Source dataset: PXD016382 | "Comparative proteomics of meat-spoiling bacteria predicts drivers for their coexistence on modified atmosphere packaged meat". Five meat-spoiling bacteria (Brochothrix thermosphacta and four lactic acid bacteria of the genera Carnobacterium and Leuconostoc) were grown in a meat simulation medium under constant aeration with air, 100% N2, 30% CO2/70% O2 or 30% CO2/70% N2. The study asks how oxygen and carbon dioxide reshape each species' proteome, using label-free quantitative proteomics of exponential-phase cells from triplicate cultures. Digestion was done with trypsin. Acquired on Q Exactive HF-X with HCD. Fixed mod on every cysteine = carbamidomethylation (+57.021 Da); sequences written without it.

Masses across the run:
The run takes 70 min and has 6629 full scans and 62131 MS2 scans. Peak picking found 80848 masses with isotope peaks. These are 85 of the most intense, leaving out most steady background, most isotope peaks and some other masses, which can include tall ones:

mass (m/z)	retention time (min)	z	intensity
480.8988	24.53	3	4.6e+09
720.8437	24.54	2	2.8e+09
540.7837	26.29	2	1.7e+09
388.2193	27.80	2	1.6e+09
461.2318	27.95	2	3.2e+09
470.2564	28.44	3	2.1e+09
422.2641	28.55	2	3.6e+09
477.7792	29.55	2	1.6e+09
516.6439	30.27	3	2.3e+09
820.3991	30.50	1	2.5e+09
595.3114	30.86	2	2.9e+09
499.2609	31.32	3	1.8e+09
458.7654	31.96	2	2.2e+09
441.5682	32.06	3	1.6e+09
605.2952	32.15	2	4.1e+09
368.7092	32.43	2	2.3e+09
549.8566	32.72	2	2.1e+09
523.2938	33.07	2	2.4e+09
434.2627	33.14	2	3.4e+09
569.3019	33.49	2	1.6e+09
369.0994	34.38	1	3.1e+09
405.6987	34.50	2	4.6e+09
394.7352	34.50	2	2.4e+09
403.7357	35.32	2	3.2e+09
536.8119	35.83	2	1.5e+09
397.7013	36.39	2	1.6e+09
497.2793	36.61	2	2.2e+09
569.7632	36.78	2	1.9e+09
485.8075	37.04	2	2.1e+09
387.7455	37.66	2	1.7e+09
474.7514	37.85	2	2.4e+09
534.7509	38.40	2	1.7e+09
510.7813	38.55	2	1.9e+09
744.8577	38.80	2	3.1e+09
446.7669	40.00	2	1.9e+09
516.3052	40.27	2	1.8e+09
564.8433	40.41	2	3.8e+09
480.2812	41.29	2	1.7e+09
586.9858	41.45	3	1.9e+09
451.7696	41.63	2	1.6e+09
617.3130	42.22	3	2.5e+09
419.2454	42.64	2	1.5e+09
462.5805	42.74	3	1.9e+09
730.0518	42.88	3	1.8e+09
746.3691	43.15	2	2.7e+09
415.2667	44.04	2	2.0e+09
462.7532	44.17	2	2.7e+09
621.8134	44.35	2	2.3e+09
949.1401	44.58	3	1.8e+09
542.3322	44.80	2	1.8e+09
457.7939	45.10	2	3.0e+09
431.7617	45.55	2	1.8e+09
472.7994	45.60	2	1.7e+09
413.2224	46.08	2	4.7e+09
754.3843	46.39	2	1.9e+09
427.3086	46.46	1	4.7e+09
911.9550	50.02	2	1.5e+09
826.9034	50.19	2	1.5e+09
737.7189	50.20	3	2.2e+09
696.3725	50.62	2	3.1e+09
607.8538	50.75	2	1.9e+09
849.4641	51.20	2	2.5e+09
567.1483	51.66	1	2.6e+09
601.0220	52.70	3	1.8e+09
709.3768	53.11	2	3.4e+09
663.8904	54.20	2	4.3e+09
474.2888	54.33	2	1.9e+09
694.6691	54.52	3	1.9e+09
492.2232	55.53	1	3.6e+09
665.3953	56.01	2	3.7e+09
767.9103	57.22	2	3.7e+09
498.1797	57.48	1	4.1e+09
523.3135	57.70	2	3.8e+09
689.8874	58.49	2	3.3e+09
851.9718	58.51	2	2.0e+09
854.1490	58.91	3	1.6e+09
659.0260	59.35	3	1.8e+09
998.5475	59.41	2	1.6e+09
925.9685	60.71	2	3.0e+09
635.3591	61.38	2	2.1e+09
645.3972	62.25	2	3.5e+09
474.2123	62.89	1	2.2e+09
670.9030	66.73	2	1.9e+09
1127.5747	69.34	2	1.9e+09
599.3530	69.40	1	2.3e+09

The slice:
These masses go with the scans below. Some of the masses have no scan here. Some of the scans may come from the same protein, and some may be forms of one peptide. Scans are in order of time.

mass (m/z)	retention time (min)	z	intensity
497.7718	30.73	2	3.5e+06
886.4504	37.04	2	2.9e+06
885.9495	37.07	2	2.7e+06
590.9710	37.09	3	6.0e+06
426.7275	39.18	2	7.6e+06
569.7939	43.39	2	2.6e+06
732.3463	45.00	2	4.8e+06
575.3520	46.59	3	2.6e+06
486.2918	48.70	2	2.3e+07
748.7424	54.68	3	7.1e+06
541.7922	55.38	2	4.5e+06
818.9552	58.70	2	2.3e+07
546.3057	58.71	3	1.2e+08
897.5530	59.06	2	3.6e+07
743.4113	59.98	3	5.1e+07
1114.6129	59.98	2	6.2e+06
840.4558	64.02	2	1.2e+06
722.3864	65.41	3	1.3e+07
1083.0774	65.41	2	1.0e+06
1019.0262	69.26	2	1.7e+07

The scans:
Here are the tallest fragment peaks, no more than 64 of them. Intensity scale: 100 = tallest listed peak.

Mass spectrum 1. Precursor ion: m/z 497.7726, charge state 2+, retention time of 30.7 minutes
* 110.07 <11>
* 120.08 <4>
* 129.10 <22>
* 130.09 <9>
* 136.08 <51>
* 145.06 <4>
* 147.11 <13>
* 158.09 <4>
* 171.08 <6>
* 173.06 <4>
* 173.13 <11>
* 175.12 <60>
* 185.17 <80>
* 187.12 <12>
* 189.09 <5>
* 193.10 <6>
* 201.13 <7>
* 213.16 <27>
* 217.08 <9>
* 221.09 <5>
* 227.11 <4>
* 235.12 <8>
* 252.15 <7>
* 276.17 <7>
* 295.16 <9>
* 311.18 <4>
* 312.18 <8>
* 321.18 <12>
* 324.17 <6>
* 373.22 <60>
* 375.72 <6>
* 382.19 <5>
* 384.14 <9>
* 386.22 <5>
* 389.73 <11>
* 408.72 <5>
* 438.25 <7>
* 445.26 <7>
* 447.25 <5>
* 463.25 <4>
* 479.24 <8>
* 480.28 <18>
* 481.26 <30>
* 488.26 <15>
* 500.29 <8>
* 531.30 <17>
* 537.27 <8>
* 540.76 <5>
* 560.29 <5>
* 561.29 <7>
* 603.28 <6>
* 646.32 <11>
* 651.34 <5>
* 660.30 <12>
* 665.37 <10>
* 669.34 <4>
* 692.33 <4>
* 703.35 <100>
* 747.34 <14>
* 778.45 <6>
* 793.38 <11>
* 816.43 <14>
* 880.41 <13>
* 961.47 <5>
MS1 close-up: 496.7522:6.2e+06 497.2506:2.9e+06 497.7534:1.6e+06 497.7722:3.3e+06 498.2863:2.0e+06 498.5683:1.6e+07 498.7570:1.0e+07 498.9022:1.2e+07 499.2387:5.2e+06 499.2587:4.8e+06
Plausible peptides:
* TDIKNFEK, probability 0.90
From: Thioredoxin family protein (RAK27_11140, A0AAW9JR77)
Assignments: 129.10 -> y1-H2O | 147.11 -> y1 | 389.73 -> y6(2+) | 665.37 -> y5 | 130.09 -> y1-NH3 | 217.08 -> b2 | 537.27 -> y4 | 778.45 -> y6 | 189.09 -> a2 | 447.25 -> y7(2+) | 120.08 -> immonium F

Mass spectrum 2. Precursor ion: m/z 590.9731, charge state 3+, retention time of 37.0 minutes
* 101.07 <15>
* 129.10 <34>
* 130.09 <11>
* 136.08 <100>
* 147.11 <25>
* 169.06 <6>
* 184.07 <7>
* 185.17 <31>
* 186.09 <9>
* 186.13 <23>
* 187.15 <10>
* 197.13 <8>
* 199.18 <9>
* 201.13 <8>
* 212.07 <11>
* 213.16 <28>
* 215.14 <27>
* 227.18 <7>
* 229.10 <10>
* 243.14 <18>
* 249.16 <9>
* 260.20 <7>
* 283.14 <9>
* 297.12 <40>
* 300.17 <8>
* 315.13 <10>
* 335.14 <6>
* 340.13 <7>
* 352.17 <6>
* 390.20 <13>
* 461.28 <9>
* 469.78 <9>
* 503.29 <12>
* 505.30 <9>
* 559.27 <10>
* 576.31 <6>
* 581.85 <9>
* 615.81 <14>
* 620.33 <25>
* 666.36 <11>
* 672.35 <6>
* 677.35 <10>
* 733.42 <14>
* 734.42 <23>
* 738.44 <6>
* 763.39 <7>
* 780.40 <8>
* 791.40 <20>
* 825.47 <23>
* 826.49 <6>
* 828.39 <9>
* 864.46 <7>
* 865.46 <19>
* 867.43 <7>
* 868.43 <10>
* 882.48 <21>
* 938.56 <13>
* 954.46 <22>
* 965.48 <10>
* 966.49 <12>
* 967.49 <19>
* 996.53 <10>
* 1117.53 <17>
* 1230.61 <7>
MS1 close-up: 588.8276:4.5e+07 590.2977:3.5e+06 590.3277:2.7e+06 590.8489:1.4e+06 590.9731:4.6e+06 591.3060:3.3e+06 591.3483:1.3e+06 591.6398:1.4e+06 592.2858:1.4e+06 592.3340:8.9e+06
Plausible peptides:
* NNQAILYYNTDEGKK, probability 0.90
From: Thioredoxin family protein (RAK27_11140, A0AAW9JR77)
Assignments: 136.08 -> immonium Y | 129.10 -> y1-H2O | 147.11 -> y1 | 954.46 -> y8 | 791.40 -> y7 | 1117.53 -> y9 | 101.07 -> immonium Q | 615.81 -> y10(2+) | 130.09 -> y1-NH3 | 212.07 -> b2-NH3 | 559.27 -> y9(2+) | 229.10 -> b2 | 677.35 -> y6 | 461.28 -> y4 | 340.13 -> b3-NH3 | 1230.61 -> y10 | 763.39 -> y13-NH3(2+) | 672.35 -> y11(2+) | 576.31 -> y5

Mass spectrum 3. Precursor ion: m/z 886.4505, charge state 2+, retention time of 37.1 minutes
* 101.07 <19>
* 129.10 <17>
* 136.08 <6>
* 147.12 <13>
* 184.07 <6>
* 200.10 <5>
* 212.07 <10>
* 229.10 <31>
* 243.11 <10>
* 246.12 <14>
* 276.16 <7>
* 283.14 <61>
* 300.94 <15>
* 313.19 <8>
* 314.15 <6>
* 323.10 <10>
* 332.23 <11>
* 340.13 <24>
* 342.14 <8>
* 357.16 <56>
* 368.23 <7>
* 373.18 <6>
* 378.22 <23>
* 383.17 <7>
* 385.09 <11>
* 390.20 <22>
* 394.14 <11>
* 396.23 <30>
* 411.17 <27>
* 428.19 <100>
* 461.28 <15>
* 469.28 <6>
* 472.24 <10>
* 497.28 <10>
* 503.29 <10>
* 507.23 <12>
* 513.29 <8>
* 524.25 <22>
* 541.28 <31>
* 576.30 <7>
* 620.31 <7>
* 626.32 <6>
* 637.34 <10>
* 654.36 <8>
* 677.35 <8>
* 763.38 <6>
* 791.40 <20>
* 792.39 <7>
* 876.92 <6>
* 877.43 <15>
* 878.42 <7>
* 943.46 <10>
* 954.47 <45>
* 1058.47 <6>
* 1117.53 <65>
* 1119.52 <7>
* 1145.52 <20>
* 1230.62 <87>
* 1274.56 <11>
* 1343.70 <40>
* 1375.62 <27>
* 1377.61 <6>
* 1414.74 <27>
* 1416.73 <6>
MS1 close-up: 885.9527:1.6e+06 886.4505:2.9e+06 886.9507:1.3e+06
Plausible peptides:
* NNQAILYYNTDEGKK via the M+1 peak, probability 0.99
From: Thioredoxin family protein (RAK27_11140, A0AAW9JR77)
Assignments: 428.19 -> b4 | 1230.62 -> y10 | 1117.53 -> y9 | 357.16 -> b3 | 954.47 -> y8 | 1343.70 -> y11 | 541.28 -> b5 | 229.10 -> b2 | 411.17 -> b4-NH3 | 1414.74 -> y12 | 340.13 -> b3-NH3 | 524.25 -> b5-NH3 | 791.40 -> y7 | 101.07 -> immonium Q | 129.10 -> y1-H2O | 461.28 -> y4 | 877.43 -> precursor-NH3(2+) | 147.12 -> y1 | 332.23 -> y3 | 637.34 -> b6-NH3 | 243.11 -> internal-NQ | 212.07 -> b2-NH3 | 313.19 -> internal-QAI | 677.35 -> y6 | 654.36 -> b6 | 576.30 -> y5 | 136.08 -> immonium Y | 763.38 -> y13-NH3(2+) | 314.15 -> internal-NQA | 200.10 -> internal-QA

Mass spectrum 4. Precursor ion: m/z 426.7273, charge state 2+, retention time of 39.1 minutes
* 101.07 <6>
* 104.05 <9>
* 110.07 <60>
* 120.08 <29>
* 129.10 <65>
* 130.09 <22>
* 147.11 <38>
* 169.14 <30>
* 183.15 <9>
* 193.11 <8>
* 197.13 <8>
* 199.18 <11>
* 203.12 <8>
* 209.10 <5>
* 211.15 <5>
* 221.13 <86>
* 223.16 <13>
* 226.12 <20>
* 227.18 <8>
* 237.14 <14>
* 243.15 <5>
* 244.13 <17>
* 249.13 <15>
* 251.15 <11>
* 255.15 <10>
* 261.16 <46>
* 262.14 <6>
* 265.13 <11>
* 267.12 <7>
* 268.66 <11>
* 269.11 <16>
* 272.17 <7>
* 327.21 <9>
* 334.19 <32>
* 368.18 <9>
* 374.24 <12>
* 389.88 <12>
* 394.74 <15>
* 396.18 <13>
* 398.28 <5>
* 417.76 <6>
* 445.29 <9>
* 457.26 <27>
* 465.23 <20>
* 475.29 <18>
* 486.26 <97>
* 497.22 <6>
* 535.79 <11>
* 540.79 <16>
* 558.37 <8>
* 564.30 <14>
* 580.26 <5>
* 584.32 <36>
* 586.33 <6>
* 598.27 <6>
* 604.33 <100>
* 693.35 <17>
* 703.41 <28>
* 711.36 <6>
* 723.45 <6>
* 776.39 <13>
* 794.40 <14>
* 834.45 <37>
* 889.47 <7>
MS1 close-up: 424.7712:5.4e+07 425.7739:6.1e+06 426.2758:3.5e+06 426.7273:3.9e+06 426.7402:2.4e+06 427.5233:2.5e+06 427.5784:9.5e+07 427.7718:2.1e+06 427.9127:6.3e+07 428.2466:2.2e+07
Plausible peptides:
* TFFGQPR, probability 0.90
From: Di-/tripeptide transporter (RAK27_04715, A0AAW9JMX9)
Assignments: 604.33 -> y5 | 221.13 -> a2 | 120.08 -> immonium F | 457.26 -> y4 | 249.13 -> b2 | 255.15 -> y2-NH3 | 272.17 -> y2

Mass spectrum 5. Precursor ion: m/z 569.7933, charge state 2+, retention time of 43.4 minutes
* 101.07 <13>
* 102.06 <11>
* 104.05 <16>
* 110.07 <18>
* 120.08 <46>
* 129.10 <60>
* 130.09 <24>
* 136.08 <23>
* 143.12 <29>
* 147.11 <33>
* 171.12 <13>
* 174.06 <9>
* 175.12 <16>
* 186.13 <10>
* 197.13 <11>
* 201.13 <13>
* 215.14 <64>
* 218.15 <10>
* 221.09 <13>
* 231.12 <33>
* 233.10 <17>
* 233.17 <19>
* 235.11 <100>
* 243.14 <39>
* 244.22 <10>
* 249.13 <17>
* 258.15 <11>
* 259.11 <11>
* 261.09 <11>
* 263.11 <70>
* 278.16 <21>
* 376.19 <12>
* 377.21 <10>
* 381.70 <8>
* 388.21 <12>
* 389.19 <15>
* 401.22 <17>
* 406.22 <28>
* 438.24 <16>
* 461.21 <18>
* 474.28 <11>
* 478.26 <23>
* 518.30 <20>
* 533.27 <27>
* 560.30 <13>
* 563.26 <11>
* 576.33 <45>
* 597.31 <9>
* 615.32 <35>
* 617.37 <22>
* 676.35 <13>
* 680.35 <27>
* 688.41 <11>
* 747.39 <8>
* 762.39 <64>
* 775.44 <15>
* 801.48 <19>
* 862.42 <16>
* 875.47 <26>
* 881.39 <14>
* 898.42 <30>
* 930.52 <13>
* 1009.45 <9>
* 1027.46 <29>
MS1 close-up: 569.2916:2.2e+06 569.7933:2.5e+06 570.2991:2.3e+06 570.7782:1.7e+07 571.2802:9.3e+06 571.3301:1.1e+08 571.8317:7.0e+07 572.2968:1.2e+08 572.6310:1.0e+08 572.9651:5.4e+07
Plausible peptides:
* DFIFHTTEK via the M+1 peak, probability 0.99
From: Alpha/beta hydrolase (RAK27_04710, A0AAW9JTM3)
Assignments: 235.11 -> a2 | 263.11 -> b2 | 762.39 -> y6 | 129.10 -> y1-H2O | 120.08 -> immonium F | 615.32 -> y5 | 147.11 -> y1 | 231.12 -> y4-NH3(2+) | 875.47 -> y7 | 130.09 -> y1-NH3 | 478.26 -> y4 | 110.07 -> immonium H | 862.42 -> b7 | 438.24 -> y7(2+) | 376.19 -> b3 | 102.06 -> immonium E | 258.15 -> y2-H2O | 377.21 -> y3 | 597.31 -> y5-H2O | 381.70 -> y6(2+)

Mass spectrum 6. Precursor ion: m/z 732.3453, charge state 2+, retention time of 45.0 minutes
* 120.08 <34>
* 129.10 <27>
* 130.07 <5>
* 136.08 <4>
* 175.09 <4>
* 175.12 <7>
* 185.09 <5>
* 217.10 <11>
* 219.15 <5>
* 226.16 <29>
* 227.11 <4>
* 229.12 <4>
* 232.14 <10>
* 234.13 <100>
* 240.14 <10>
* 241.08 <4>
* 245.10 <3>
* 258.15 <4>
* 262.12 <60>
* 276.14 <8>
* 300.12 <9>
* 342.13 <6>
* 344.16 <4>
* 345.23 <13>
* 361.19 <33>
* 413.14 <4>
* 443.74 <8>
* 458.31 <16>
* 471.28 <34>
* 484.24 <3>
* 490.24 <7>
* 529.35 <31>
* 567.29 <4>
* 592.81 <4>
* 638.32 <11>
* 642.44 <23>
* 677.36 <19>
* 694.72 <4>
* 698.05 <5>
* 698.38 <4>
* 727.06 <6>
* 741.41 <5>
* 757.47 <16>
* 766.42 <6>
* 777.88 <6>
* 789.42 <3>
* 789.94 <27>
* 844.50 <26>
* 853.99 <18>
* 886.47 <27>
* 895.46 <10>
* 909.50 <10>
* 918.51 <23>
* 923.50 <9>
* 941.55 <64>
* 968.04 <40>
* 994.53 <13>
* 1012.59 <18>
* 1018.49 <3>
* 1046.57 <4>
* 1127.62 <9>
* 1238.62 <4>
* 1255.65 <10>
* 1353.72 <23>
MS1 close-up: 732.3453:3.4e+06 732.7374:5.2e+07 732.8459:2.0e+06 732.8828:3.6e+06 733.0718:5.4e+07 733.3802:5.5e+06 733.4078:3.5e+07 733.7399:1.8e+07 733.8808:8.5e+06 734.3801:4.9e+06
Plausible peptides: unknown

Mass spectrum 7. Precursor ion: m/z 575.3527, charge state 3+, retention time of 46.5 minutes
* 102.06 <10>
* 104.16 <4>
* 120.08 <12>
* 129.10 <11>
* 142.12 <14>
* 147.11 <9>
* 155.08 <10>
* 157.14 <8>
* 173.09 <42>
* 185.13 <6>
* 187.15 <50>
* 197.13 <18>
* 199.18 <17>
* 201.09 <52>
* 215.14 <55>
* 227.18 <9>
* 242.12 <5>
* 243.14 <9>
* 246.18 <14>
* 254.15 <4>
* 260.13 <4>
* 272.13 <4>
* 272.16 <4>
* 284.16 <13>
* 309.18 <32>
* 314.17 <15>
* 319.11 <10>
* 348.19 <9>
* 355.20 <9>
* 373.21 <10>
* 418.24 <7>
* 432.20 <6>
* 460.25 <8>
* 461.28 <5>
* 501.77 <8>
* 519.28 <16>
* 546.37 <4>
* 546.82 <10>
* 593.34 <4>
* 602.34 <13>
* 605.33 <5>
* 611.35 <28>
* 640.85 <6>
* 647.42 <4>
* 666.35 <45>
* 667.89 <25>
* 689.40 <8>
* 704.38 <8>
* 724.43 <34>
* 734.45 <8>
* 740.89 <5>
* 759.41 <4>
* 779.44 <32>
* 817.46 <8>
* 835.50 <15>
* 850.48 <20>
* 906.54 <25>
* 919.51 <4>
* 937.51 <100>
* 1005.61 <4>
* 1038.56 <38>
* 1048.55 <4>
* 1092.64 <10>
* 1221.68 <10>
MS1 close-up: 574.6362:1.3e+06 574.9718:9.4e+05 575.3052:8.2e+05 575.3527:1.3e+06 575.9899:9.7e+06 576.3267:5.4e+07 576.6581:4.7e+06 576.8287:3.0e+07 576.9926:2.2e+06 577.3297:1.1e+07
Plausible peptides: unidentified

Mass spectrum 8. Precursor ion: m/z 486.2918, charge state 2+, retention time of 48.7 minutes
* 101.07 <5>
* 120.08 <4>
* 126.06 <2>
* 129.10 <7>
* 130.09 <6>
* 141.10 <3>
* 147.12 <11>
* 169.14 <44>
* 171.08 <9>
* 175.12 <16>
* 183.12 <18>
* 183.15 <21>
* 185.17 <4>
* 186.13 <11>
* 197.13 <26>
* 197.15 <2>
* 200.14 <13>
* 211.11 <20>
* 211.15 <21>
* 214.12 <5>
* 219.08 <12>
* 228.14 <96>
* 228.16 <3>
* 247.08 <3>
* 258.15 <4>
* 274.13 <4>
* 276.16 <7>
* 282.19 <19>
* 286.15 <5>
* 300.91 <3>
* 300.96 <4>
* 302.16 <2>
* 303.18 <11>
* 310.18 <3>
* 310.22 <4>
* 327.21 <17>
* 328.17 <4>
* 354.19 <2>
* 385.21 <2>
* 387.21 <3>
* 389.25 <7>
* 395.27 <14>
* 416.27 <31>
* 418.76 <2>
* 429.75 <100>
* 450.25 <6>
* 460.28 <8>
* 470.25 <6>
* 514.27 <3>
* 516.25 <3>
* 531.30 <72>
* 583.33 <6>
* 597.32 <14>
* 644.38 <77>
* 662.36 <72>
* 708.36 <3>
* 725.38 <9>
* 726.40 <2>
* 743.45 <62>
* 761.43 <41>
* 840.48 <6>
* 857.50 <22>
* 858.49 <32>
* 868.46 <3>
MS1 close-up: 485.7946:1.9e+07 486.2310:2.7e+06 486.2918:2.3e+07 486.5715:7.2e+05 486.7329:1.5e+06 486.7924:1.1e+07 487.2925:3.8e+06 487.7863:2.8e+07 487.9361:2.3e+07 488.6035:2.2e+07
Plausible peptides:
* LPVMAALEK, probability 0.99
From: ATP-dependent Clp protease ATP-binding subunit ClpX (clpX, A0AAW9K002)
Assignments: 429.75 -> y8(2+) | 662.36 -> y6 | 761.43 -> y7 | 858.49 -> y8 | 211.15 -> b2 | 183.15 -> a2 | 147.12 -> y1 | 460.28 -> y4 | 129.10 -> y1-H2O | 276.16 -> y2 | 389.25 -> y3 | 840.48 -> y8-H2O | 470.25 -> internal-PVMAA | 583.33 -> b6 | 130.09 -> y1-NH3 | 310.22 -> b3 | 258.15 -> y2-H2O | 274.13 -> internal-MAA | 328.17 -> internal-PVM | 387.21 -> internal-MAAL | 385.21 -> internal-AALE | 302.16 -> internal-VMA
Probably co-isolated: LNVLDLQR [z=2] - 175.12 -> y1 | 228.14 -> b2 | 303.18 -> y2 | 327.21 -> b3 | 416.27 -> y3 | 531.30 -> y4 | 644.38 -> y5 | 743.45 -> y6 | 857.50 -> y7

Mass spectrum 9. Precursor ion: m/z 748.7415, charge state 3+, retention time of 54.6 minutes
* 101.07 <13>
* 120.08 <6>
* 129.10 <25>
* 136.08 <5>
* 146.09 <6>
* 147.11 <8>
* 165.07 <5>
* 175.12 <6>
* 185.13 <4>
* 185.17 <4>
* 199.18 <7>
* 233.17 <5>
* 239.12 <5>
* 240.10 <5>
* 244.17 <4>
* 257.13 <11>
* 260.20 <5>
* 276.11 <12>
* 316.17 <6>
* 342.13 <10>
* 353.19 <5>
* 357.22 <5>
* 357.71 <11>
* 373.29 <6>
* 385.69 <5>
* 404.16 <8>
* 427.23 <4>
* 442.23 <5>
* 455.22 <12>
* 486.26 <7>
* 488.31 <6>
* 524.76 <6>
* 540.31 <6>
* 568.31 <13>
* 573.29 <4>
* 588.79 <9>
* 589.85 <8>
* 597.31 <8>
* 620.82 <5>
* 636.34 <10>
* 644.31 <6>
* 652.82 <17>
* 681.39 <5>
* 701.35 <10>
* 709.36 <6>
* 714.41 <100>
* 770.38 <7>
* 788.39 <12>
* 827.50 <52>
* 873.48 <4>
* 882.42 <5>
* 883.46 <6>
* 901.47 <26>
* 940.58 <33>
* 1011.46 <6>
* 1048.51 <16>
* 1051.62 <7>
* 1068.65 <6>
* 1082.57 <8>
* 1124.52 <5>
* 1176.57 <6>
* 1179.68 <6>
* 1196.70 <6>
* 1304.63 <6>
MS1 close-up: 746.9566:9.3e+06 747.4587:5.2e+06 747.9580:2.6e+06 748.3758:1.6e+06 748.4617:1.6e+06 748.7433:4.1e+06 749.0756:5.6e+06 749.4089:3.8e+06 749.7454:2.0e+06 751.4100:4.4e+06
Plausible peptides:
* KIDESQSLM(ox)QQIIPEDLLK, probability 0.99
From: ATP-dependent Clp protease ATP-binding subunit ClpX (clpX, A0AAW9K002)
Assignments: 714.41 -> y6 | 827.50 -> y7 | 940.58 -> y8 | 901.47 -> b8 | 129.10 -> y1-H2O | 652.82 -> b11(2+) | 1048.51 -> b9 | 101.07 -> immonium Q | 568.31 -> internal-PEDLL | 455.22 -> internal-IPED | 788.39 -> b7 | 276.11 -> internal-M(ox)Q | 357.71 -> y6(2+) | 257.13 -> internal-QQ | 342.13 -> internal-PED | 701.35 -> b6 | 588.79 -> b10(2+) | 147.11 -> y1 | 589.85 -> y10-H2O(2+) | 404.16 -> internal-M(ox)QQ | 486.26 -> b4 | 770.38 -> b7-H2O | 1051.62 -> y9-NH3 | 1068.65 -> y9 | 883.46 -> b8-H2O | 1304.63 -> b11 | 1179.68 -> y10-NH3 | 524.76 -> b9(2+) | 644.31 -> b11-NH3(2+) | 373.29 -> y3 | 488.31 -> y4 | 709.36 -> b12(2+) | 1176.57 -> b10 | 1196.70 -> y10 | 260.20 -> y2 | 442.23 -> b8-H2O(2+) | 357.22 -> b3 | 385.69 -> b7-H2O(2+) | 873.48 -> a8 | 573.29 -> b5

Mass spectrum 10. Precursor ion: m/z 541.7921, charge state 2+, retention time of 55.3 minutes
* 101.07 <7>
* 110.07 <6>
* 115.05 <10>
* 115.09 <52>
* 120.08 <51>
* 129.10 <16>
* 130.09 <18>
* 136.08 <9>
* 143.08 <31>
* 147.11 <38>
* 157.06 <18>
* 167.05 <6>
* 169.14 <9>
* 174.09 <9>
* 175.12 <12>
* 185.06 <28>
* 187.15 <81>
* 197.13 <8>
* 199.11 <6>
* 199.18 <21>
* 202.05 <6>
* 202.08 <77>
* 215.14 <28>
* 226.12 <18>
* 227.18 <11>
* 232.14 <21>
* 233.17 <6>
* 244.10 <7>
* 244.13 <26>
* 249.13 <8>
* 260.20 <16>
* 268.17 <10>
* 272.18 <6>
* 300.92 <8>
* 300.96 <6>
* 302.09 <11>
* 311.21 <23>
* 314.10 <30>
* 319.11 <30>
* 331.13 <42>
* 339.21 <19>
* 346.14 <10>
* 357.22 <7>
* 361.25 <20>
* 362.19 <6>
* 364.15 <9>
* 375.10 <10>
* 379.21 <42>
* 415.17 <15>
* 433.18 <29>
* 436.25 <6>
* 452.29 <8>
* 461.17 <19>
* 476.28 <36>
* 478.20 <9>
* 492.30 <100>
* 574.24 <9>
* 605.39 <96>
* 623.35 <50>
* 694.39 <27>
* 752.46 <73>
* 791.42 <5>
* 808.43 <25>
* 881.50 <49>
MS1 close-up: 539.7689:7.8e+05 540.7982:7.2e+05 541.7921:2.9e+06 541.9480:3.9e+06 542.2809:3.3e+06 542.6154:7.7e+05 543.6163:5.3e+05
Plausible peptides:
* SNEFILFGR, probability 0.99
From: Alpha/beta hydrolase (RAK27_04710, A0AAW9JTM3)
Assignments: 492.30 -> y4 | 605.39 -> y5 | 202.08 -> b2 | 752.46 -> y6 | 120.08 -> immonium F | 881.50 -> y7 | 331.13 -> b3 | 379.21 -> y3 | 314.10 -> b3-NH3 | 185.06 -> b2-NH3 | 199.18 -> internal-IL-CO | 232.14 -> y2 | 461.17 -> b4-NH3 | 175.12 -> y1 | 227.18 -> internal-IL | 478.20 -> b4 | 174.09 -> a2 | 244.10 -> internal-NE | 362.19 -> y3-NH3

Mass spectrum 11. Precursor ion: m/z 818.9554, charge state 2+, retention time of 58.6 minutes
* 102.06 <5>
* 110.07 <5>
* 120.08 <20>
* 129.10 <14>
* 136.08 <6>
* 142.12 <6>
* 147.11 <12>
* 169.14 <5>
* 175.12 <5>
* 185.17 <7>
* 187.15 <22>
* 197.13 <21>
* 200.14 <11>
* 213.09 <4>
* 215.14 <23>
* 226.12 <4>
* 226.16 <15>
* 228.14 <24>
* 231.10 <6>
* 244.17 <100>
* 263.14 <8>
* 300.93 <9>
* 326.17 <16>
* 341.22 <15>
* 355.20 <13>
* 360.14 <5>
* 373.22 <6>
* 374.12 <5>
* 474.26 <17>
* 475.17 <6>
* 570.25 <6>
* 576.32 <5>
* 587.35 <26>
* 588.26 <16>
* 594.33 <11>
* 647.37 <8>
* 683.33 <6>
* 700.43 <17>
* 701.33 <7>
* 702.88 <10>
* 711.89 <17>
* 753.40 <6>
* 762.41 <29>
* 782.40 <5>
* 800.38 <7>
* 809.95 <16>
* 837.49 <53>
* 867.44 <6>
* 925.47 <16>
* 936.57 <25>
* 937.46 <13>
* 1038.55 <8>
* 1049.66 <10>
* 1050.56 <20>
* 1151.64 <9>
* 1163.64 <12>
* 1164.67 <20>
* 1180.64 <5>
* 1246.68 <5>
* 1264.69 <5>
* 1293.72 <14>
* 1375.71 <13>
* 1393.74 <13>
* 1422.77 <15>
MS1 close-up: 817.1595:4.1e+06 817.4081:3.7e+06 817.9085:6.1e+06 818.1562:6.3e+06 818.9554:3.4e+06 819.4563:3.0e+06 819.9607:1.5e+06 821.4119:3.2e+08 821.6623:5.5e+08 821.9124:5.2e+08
Plausible peptides:
* LTEEDLVHILTEPK, probability 0.99
From: ATP-dependent Clp protease ATP-binding subunit ClpX (clpX, A0AAW9K002)
Assignments: 244.17 -> y2 | 837.49 -> y7 | 762.41 -> y13(2+) | 587.35 -> y5 | 936.57 -> y8 | 215.14 -> b2 | 187.15 -> a2 | 197.13 -> b2-H2O | 1050.56 -> b9 | 1164.67 -> y10 | 474.26 -> y4 | 700.43 -> y6 | 711.89 -> y12(2+) | 588.26 -> b5 | 809.95 -> precursor-H2O(2+) | 326.17 -> b3-H2O | 1422.77 -> y12 | 226.16 -> y2-H2O | 129.10 -> y1-H2O | 1293.72 -> y11 | 355.20 -> y3-H2O | 1393.74 -> b12 | 147.11 -> y1 | 1163.64 -> b10 | 702.88 -> y12-H2O(2+) | 1049.66 -> y9 | 647.37 -> y11(2+) | 570.25 -> b5-H2O | 231.10 -> internal-TE | 475.17 -> internal-TEED | 373.22 -> y3 | 683.33 -> b6-H2O | 753.40 -> y13-H2O(2+) | 102.06 -> immonium E | 360.14 -> internal-TEE | 110.07 -> immonium H | 1246.68 -> b11-H2O | 782.40 -> b7-H2O | 1264.69 -> b11 | 374.12 -> internal-EED | 213.09 -> internal-TE-H2O

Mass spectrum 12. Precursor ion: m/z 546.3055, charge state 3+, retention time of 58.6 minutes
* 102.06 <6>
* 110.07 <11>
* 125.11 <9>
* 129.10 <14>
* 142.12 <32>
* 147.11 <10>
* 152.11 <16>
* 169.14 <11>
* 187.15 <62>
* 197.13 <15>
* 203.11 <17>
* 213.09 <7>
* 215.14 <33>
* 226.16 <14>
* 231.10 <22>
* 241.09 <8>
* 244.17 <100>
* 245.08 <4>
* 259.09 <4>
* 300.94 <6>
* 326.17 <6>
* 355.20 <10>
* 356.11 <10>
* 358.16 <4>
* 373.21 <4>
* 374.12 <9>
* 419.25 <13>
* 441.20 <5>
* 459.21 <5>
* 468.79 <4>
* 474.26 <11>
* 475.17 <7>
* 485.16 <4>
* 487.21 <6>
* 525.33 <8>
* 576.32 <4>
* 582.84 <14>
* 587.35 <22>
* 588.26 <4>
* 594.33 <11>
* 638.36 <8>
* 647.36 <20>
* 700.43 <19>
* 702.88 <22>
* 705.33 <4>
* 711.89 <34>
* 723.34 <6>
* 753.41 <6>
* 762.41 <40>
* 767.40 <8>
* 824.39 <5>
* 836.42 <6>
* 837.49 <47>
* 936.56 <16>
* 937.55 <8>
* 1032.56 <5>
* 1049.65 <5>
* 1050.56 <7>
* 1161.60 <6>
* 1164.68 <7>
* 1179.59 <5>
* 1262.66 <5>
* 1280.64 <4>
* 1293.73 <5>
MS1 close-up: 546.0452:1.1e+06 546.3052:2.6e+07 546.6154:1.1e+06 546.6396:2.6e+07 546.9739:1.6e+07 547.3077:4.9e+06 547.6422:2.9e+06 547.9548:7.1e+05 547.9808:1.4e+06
Same neutral mass as scan 11, at another charge and at about the same time. The peaks in common include scan 11's y6, y7, y8, y9, y10, y11(2+), y12(2+) and y13(2+).
Plausible peptides:
* LTEEDLVHILTEPK, probability 0.99
From: ATP-dependent Clp protease ATP-binding subunit ClpX (clpX, A0AAW9K002)
Assignments: 244.17 -> y2 | 187.15 -> a2 | 837.49 -> y7 | 762.41 -> y13(2+) | 711.89 -> y12(2+) | 215.14 -> b2 | 587.35 -> y5 | 231.10 -> internal-TE | 702.88 -> y12-H2O(2+) | 647.36 -> y11(2+) | 700.43 -> y6 | 203.11 -> internal-TE-CO | 936.56 -> y8 | 197.13 -> b2-H2O | 129.10 -> y1-H2O | 226.16 -> y2-H2O | 582.84 -> y10(2+) | 419.25 -> y7(2+) | 474.26 -> y4 | 110.07 -> immonium H | 355.20 -> y3-H2O | 356.11 -> internal-EED-H2O | 147.11 -> y1 | 374.12 -> internal-EED | 638.36 -> y11-H2O(2+) | 241.09 -> internal-EE-H2O | 525.33 -> y9(2+) | 213.09 -> internal-TE-H2O | 1050.56 -> b9 | 1164.68 -> y10 | 475.17 -> internal-TEED | 102.06 -> immonium E | 753.41 -> y13-H2O(2+) | 487.21 -> internal-EEDL | 326.17 -> b3-H2O | 1032.56 -> b9-H2O | 1049.65 -> y9 | 468.79 -> y8(2+) | 358.16 -> internal-EDL | 588.26 -> b5 | 245.08 -> internal-ED | 373.21 -> y3 | 259.09 -> internal-EE

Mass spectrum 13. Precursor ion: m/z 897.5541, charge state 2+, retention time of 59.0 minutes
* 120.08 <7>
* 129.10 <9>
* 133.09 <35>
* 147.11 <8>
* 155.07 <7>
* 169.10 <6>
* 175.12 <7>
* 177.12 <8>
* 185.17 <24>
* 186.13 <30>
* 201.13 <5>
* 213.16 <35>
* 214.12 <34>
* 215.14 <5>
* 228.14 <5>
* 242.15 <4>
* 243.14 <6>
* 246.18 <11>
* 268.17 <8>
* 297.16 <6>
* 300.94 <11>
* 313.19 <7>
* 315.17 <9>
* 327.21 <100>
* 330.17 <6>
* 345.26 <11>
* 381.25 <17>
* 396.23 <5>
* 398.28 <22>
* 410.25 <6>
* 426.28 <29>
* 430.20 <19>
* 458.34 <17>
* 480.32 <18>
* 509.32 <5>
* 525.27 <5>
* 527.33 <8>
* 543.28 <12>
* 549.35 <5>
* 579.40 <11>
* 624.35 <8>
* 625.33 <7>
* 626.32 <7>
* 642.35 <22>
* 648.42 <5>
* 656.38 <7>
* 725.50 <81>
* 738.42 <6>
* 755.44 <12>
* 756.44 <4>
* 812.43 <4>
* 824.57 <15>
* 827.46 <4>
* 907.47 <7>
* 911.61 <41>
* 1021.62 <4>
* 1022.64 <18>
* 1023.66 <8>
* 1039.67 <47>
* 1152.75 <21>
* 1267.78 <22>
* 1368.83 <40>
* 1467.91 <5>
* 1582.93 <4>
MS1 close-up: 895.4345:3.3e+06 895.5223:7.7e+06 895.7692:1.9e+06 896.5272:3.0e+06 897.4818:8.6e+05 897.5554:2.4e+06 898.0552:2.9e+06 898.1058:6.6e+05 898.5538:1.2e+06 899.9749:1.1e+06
Plausible peptides:
* IVNVTDIQSVPAVLVVK, probability 0.99
From: Thioredoxin family protein (RAK27_11140, A0AAW9JR77)
Assignments: 327.21 -> b3 | 725.50 -> y7 | 1039.67 -> y10 | 911.61 -> y9 | 1368.83 -> y13 | 213.16 -> b2 | 214.12 -> internal-VN | 186.13 -> internal-VN-CO | 426.28 -> b4 | 185.17 -> a2 | 642.35 -> b6 | 1267.78 -> y12 | 398.28 -> a4 | 1152.75 -> y11 | 430.20 -> internal-NVTD | 480.32 -> internal-PAVLV | 1022.64 -> y10-NH3 | 458.34 -> y4 | 381.25 -> internal-PAVL | 824.57 -> y8 | 755.44 -> b7 | 345.26 -> y3 | 246.18 -> y2 | 579.40 -> internal-PAVLVV | 129.10 -> y1-H2O | 315.17 -> internal-NVT | 268.17 -> internal-VPA | 147.11 -> y1 | 624.35 -> b6-H2O | 527.33 -> b5 | 313.19 -> internal-VNV | 625.33 -> b6-NH3 | 297.16 -> internal-NVT-H2O | 738.42 -> b7-NH3 | 330.17 -> internal-TDI | 169.10 -> internal-PA | 509.32 -> b5-H2O | 1467.91 -> y14 | 201.13 -> internal-VT | 242.15 -> internal-IQ

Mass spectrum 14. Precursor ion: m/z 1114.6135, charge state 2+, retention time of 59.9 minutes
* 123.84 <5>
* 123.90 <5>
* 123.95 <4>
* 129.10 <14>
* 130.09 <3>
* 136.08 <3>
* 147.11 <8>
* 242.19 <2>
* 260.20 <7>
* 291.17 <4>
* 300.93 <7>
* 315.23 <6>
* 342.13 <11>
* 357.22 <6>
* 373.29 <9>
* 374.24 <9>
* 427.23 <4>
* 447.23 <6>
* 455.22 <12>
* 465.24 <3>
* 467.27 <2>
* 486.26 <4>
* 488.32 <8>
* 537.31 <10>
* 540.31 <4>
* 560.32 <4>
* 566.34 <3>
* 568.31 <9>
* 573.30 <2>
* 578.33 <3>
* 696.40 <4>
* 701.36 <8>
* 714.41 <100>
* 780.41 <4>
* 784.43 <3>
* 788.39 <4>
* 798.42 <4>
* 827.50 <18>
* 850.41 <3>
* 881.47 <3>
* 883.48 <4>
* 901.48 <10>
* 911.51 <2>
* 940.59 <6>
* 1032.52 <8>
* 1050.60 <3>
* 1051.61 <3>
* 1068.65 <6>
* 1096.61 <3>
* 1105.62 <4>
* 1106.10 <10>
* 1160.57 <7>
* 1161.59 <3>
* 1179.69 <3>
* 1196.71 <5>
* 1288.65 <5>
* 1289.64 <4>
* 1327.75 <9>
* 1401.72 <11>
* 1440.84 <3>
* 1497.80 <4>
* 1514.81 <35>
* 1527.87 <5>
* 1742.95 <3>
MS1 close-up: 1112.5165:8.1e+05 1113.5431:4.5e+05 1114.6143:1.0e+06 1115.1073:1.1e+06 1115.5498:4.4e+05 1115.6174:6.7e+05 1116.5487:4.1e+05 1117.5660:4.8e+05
Relative to scan 9, this peptide measures about 15.99 Da lighter. The peaks in common include scan 9's y2, y3, y4, y6, y7, y8, y9 and y10. Shifted by that mass: scan 9's b9 to 1032.52, b10 to 1160.57, b11 to 1288.65.
Plausible peptides:
* KIDESQSLMQQIIPEDLLK, probability 0.99
From: ATP-dependent Clp protease ATP-binding subunit ClpX (clpX, A0AAW9K002)
Assignments: 714.41 -> y6 | 1514.81 -> b13 | 827.50 -> y7 | 129.10 -> y1-H2O | 455.22 -> internal-IPED | 342.13 -> internal-PED | 1401.72 -> b12 | 901.48 -> b8 | 1106.10 -> precursor-NH3(2+) | 373.29 -> y3 | 568.31 -> internal-PEDLL | 1327.75 -> y11 | 488.32 -> y4 | 1032.52 -> b9 | 701.36 -> b6 | 147.11 -> y1 | 1160.57 -> b10 | 260.20 -> y2 | 940.59 -> y8 | 357.22 -> b3 | 1068.65 -> y9 | 1196.71 -> y10 | 1527.87 -> y13 | 1288.65 -> b11 | 883.48 -> b8-H2O | 486.26 -> b4 | 1105.62 -> precursor-H2O(2+) | 696.40 -> y6-H2O | 788.39 -> b7 | 130.09 -> y1-NH3 | 1440.84 -> y12 | 1179.69 -> y10-NH3 | 1051.61 -> y9-NH3 | 1742.95 -> y15 | 573.30 -> b5 | 242.19 -> b2

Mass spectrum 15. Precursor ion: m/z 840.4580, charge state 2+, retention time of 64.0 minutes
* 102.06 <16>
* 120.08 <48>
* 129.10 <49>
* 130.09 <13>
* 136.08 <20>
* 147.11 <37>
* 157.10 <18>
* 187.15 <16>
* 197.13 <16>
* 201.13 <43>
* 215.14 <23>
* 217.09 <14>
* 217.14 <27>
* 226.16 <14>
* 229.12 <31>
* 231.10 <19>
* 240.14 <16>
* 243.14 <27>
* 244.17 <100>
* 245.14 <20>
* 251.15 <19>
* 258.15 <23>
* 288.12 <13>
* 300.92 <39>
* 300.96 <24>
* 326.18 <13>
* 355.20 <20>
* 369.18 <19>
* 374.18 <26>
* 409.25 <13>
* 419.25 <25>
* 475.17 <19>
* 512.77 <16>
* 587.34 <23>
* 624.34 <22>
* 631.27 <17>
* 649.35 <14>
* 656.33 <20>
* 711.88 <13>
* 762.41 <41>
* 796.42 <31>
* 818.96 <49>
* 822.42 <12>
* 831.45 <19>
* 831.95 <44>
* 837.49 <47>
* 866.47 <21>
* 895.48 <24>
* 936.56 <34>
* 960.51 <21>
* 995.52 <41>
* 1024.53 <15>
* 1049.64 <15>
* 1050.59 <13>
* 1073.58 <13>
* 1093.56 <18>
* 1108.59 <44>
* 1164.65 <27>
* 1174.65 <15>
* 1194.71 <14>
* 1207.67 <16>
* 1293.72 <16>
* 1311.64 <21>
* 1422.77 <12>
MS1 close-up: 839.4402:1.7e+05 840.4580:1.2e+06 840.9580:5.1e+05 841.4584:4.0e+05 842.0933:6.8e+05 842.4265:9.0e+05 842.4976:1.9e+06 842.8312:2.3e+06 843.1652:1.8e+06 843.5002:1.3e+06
Against scan 11, this peptide measures about 43.01 Da heavier. Shared peaks include scan 11's y5, y7, y8, y9, y11, y12, y12(2+) and y13(2+). Moved by the same mass: scan 11's b2 to 258.15, b5 to 631.27, b9 to 1093.56.
Plausible peptides:
* (carb)-LTEEDLVHILTEPK, probability 0.85
From: ATP-dependent Clp protease ATP-binding subunit ClpX (clpX, A0AAW9K002)
Assignments: 244.17 -> y2 | 129.10 -> a1 | 837.49 -> y7 | 831.95 -> precursor-NH3(2+) | 762.41 -> y13(2+) | 147.11 -> y1 | 936.56 -> y8 | 419.25 -> y7(2+) | 258.15 -> b2 | 587.34 -> y5 | 355.20 -> y3-H2O | 831.45 -> precursor-H2O(2+) | 475.17 -> internal-TEED | 369.18 -> b3-H2O | 1093.56 -> b9 | 157.10 -> b1 | 631.27 -> b5 | 240.14 -> b2-H2O | 102.06 -> immonium E | 1293.72 -> y11 | 1049.64 -> y9 | 226.16 -> y2-H2O | 711.88 -> y12(2+) | 130.09 -> y1-NH3 | 1422.77 -> y12

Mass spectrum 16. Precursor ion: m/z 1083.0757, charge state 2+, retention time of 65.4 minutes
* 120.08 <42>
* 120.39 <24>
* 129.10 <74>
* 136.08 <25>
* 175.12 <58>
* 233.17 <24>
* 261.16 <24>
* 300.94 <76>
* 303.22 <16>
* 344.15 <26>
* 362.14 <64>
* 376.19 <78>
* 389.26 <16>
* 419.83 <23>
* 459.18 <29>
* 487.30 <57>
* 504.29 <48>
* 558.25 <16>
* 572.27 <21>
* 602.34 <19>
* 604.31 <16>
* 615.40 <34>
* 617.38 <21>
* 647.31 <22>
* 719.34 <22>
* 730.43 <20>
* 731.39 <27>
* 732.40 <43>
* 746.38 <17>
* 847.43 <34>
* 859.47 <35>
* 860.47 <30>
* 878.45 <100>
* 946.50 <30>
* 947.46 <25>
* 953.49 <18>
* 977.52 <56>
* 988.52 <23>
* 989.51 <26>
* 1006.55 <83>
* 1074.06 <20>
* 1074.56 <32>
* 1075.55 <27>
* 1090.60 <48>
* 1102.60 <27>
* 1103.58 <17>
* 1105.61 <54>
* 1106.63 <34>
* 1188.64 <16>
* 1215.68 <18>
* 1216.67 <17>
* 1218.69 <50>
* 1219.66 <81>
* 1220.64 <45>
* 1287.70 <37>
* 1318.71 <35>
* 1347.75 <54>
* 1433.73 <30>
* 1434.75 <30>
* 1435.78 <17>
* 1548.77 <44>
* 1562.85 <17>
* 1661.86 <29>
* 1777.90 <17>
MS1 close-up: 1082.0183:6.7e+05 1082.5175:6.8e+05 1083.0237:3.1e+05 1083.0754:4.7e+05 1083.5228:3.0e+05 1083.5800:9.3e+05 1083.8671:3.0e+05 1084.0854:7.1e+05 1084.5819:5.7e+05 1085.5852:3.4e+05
Plausible peptides:
* KLFDLDDVELVFEDQALR, probability 0.99
From: ATP-dependent Clp protease ATP-binding subunit ClpX (clpX, A0AAW9K002)
Assignments: 878.45 -> y7 | 1219.66 -> y10 | 376.19 -> internal-LFD | 175.12 -> y1 | 487.30 -> y4 | 977.52 -> y8 | 1090.60 -> y9 | 504.29 -> b4 | 1548.77 -> y13 | 732.40 -> b6 | 120.08 -> immonium F | 1287.70 -> b11 | 1318.71 -> y11 | 847.43 -> b7 | 1074.56 -> precursor-NH3(2+) | 1434.75 -> b12 | 946.50 -> b8 | 1433.73 -> y12 | 459.18 -> internal-DLDD | 1661.86 -> y14 | 1075.55 -> b9 | 731.39 -> y6 | 344.15 -> internal-DLD | 617.38 -> b5 | 1074.06 -> precursor-H2O(2+) | 602.34 -> y5 | 953.49 -> y16-H2O(2+) | 389.26 -> b3 | 1188.64 -> b10

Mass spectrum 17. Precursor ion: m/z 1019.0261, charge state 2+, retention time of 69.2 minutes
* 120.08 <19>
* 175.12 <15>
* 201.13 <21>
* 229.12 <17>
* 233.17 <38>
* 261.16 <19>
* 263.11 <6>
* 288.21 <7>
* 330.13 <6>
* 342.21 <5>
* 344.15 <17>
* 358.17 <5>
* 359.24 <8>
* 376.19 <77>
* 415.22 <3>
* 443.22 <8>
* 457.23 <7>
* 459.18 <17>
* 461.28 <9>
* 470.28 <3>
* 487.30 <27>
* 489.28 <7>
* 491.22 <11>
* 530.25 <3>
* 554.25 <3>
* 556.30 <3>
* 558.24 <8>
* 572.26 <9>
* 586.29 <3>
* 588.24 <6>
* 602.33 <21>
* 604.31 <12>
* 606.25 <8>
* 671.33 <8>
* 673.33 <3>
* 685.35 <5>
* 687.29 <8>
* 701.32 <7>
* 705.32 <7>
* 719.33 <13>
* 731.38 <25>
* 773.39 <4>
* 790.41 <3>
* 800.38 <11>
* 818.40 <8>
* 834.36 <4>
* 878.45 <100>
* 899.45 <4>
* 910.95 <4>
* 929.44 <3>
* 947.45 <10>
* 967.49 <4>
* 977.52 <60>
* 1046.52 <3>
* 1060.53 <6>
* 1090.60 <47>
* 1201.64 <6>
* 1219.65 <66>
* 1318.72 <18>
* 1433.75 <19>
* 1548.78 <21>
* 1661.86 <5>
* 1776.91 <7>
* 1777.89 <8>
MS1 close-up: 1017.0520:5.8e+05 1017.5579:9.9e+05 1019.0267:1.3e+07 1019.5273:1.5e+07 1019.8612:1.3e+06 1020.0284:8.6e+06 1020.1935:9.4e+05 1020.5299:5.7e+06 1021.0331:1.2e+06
Against scan 16, this peptide measures about 128.10 Da lighter. The peaks in common include scan 16's y7, y8, y9, y10, y11, y12, y13 and y14. Moved by the same mass: that scan's b3 to 261.16 (b2 here), b4 to 376.19 (b3 here), b5 to 489.28 (b4 here), b6 to 604.31 (b5 here), b7 to 719.33 (b6 here).
Plausible peptides:
* LFDLDDVELVFEDQALR, probability 0.99
From: ATP-dependent Clp protease ATP-binding subunit ClpX (clpX, A0AAW9K002)
Assignments: 878.45 -> y7 | 376.19 -> b3 | 1219.65 -> y10 | 977.52 -> y8 | 1090.60 -> y9 | 233.17 -> a2 | 487.30 -> y4 | 731.38 -> y6 | 602.33 -> y5 | 1548.78 -> y13 | 201.13 -> internal-DL-CO | 120.08 -> immonium F | 261.16 -> b2 | 1433.75 -> y12 | 1318.72 -> y11 | 459.18 -> internal-DLDD | 229.12 -> internal-DL | 344.15 -> internal-DLD | 175.12 -> y1 | 719.33 -> b6 | 604.31 -> b5 | 491.22 -> internal-FDLD | 947.45 -> b8 | 461.28 -> a4 | 359.24 -> y3 | 818.40 -> b7 | 443.22 -> internal-LDDV | 701.32 -> b6-H2O | 288.21 -> y2 | 457.23 -> internal-DVEL | 489.28 -> b4 | 263.11 -> internal-FD | 330.13 -> internal-DDV | 1060.53 -> b9 | 1201.64 -> y10-H2O | 342.21 -> internal-VEL | 1661.86 -> y14 | 929.44 -> b8-H2O | 790.41 -> a7 | 586.29 -> b5-H2O | 470.28 -> y4-NH3

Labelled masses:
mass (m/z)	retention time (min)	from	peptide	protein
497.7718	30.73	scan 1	TDIKNFEK	Thioredoxin family protein (A0AAW9JR77)
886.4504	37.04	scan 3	NNQAILYYNTDEGKK via the M+1 peak	Thioredoxin family protein (A0AAW9JR77)
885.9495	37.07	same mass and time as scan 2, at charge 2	NNQAILYYNTDEGKK	Thioredoxin family protein (A0AAW9JR77)
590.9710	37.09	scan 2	NNQAILYYNTDEGKK	Thioredoxin family protein (A0AAW9JR77)
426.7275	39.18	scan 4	TFFGQPR	Di-/tripeptide transporter (A0AAW9JMX9)
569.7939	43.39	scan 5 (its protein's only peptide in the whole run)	DFIFHTTEK via the M+1 peak	Alpha/beta hydrolase (A0AAW9JTM3) (rests on one peptide)
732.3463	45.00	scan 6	not assigned	-
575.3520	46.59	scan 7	not assigned	-
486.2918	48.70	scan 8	LPVMAALEK	clpX
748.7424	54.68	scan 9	KIDESQSLM(ox)QQIIPEDLLK	clpX
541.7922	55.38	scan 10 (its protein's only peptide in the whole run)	SNEFILFGR	Alpha/beta hydrolase (A0AAW9JTM3) (rests on one peptide)
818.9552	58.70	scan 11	LTEEDLVHILTEPK	clpX
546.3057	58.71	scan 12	LTEEDLVHILTEPK	clpX
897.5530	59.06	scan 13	IVNVTDIQSVPAVLVVK	Thioredoxin family protein (A0AAW9JR77)
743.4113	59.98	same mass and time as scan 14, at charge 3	KIDESQSLMQQIIPEDLLK	clpX
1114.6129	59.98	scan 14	KIDESQSLMQQIIPEDLLK	clpX
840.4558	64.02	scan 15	(carb)-LTEEDLVHILTEPK	clpX
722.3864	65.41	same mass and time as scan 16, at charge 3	KLFDLDDVELVFEDQALR	clpX
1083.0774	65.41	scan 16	KLFDLDDVELVFEDQALR	clpX
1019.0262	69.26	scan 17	LFDLDDVELVFEDQALR	clpX

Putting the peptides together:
- Scans 1, 2, 3 and 13: 3 peptides of Thioredoxin family protein (RAK27_11140, A0AAW9JR77). These scans cover residues 81-120 of its 146 residues.
- Scans 5 and 10: 2 peptides of Alpha/beta hydrolase (RAK27_04710, A0AAW9JTM3). These scans cover residues 6-14 and 103-111 of its 283 residues.
- Scans 8, 9, 11, 12, 14, 15, 16 and 17: 5 peptides of ATP-dependent Clp protease ATP-binding subunit ClpX (clpX, A0AAW9K002). These scans cover residues 273-291, 302-324 and 333-350 of its 414 residues.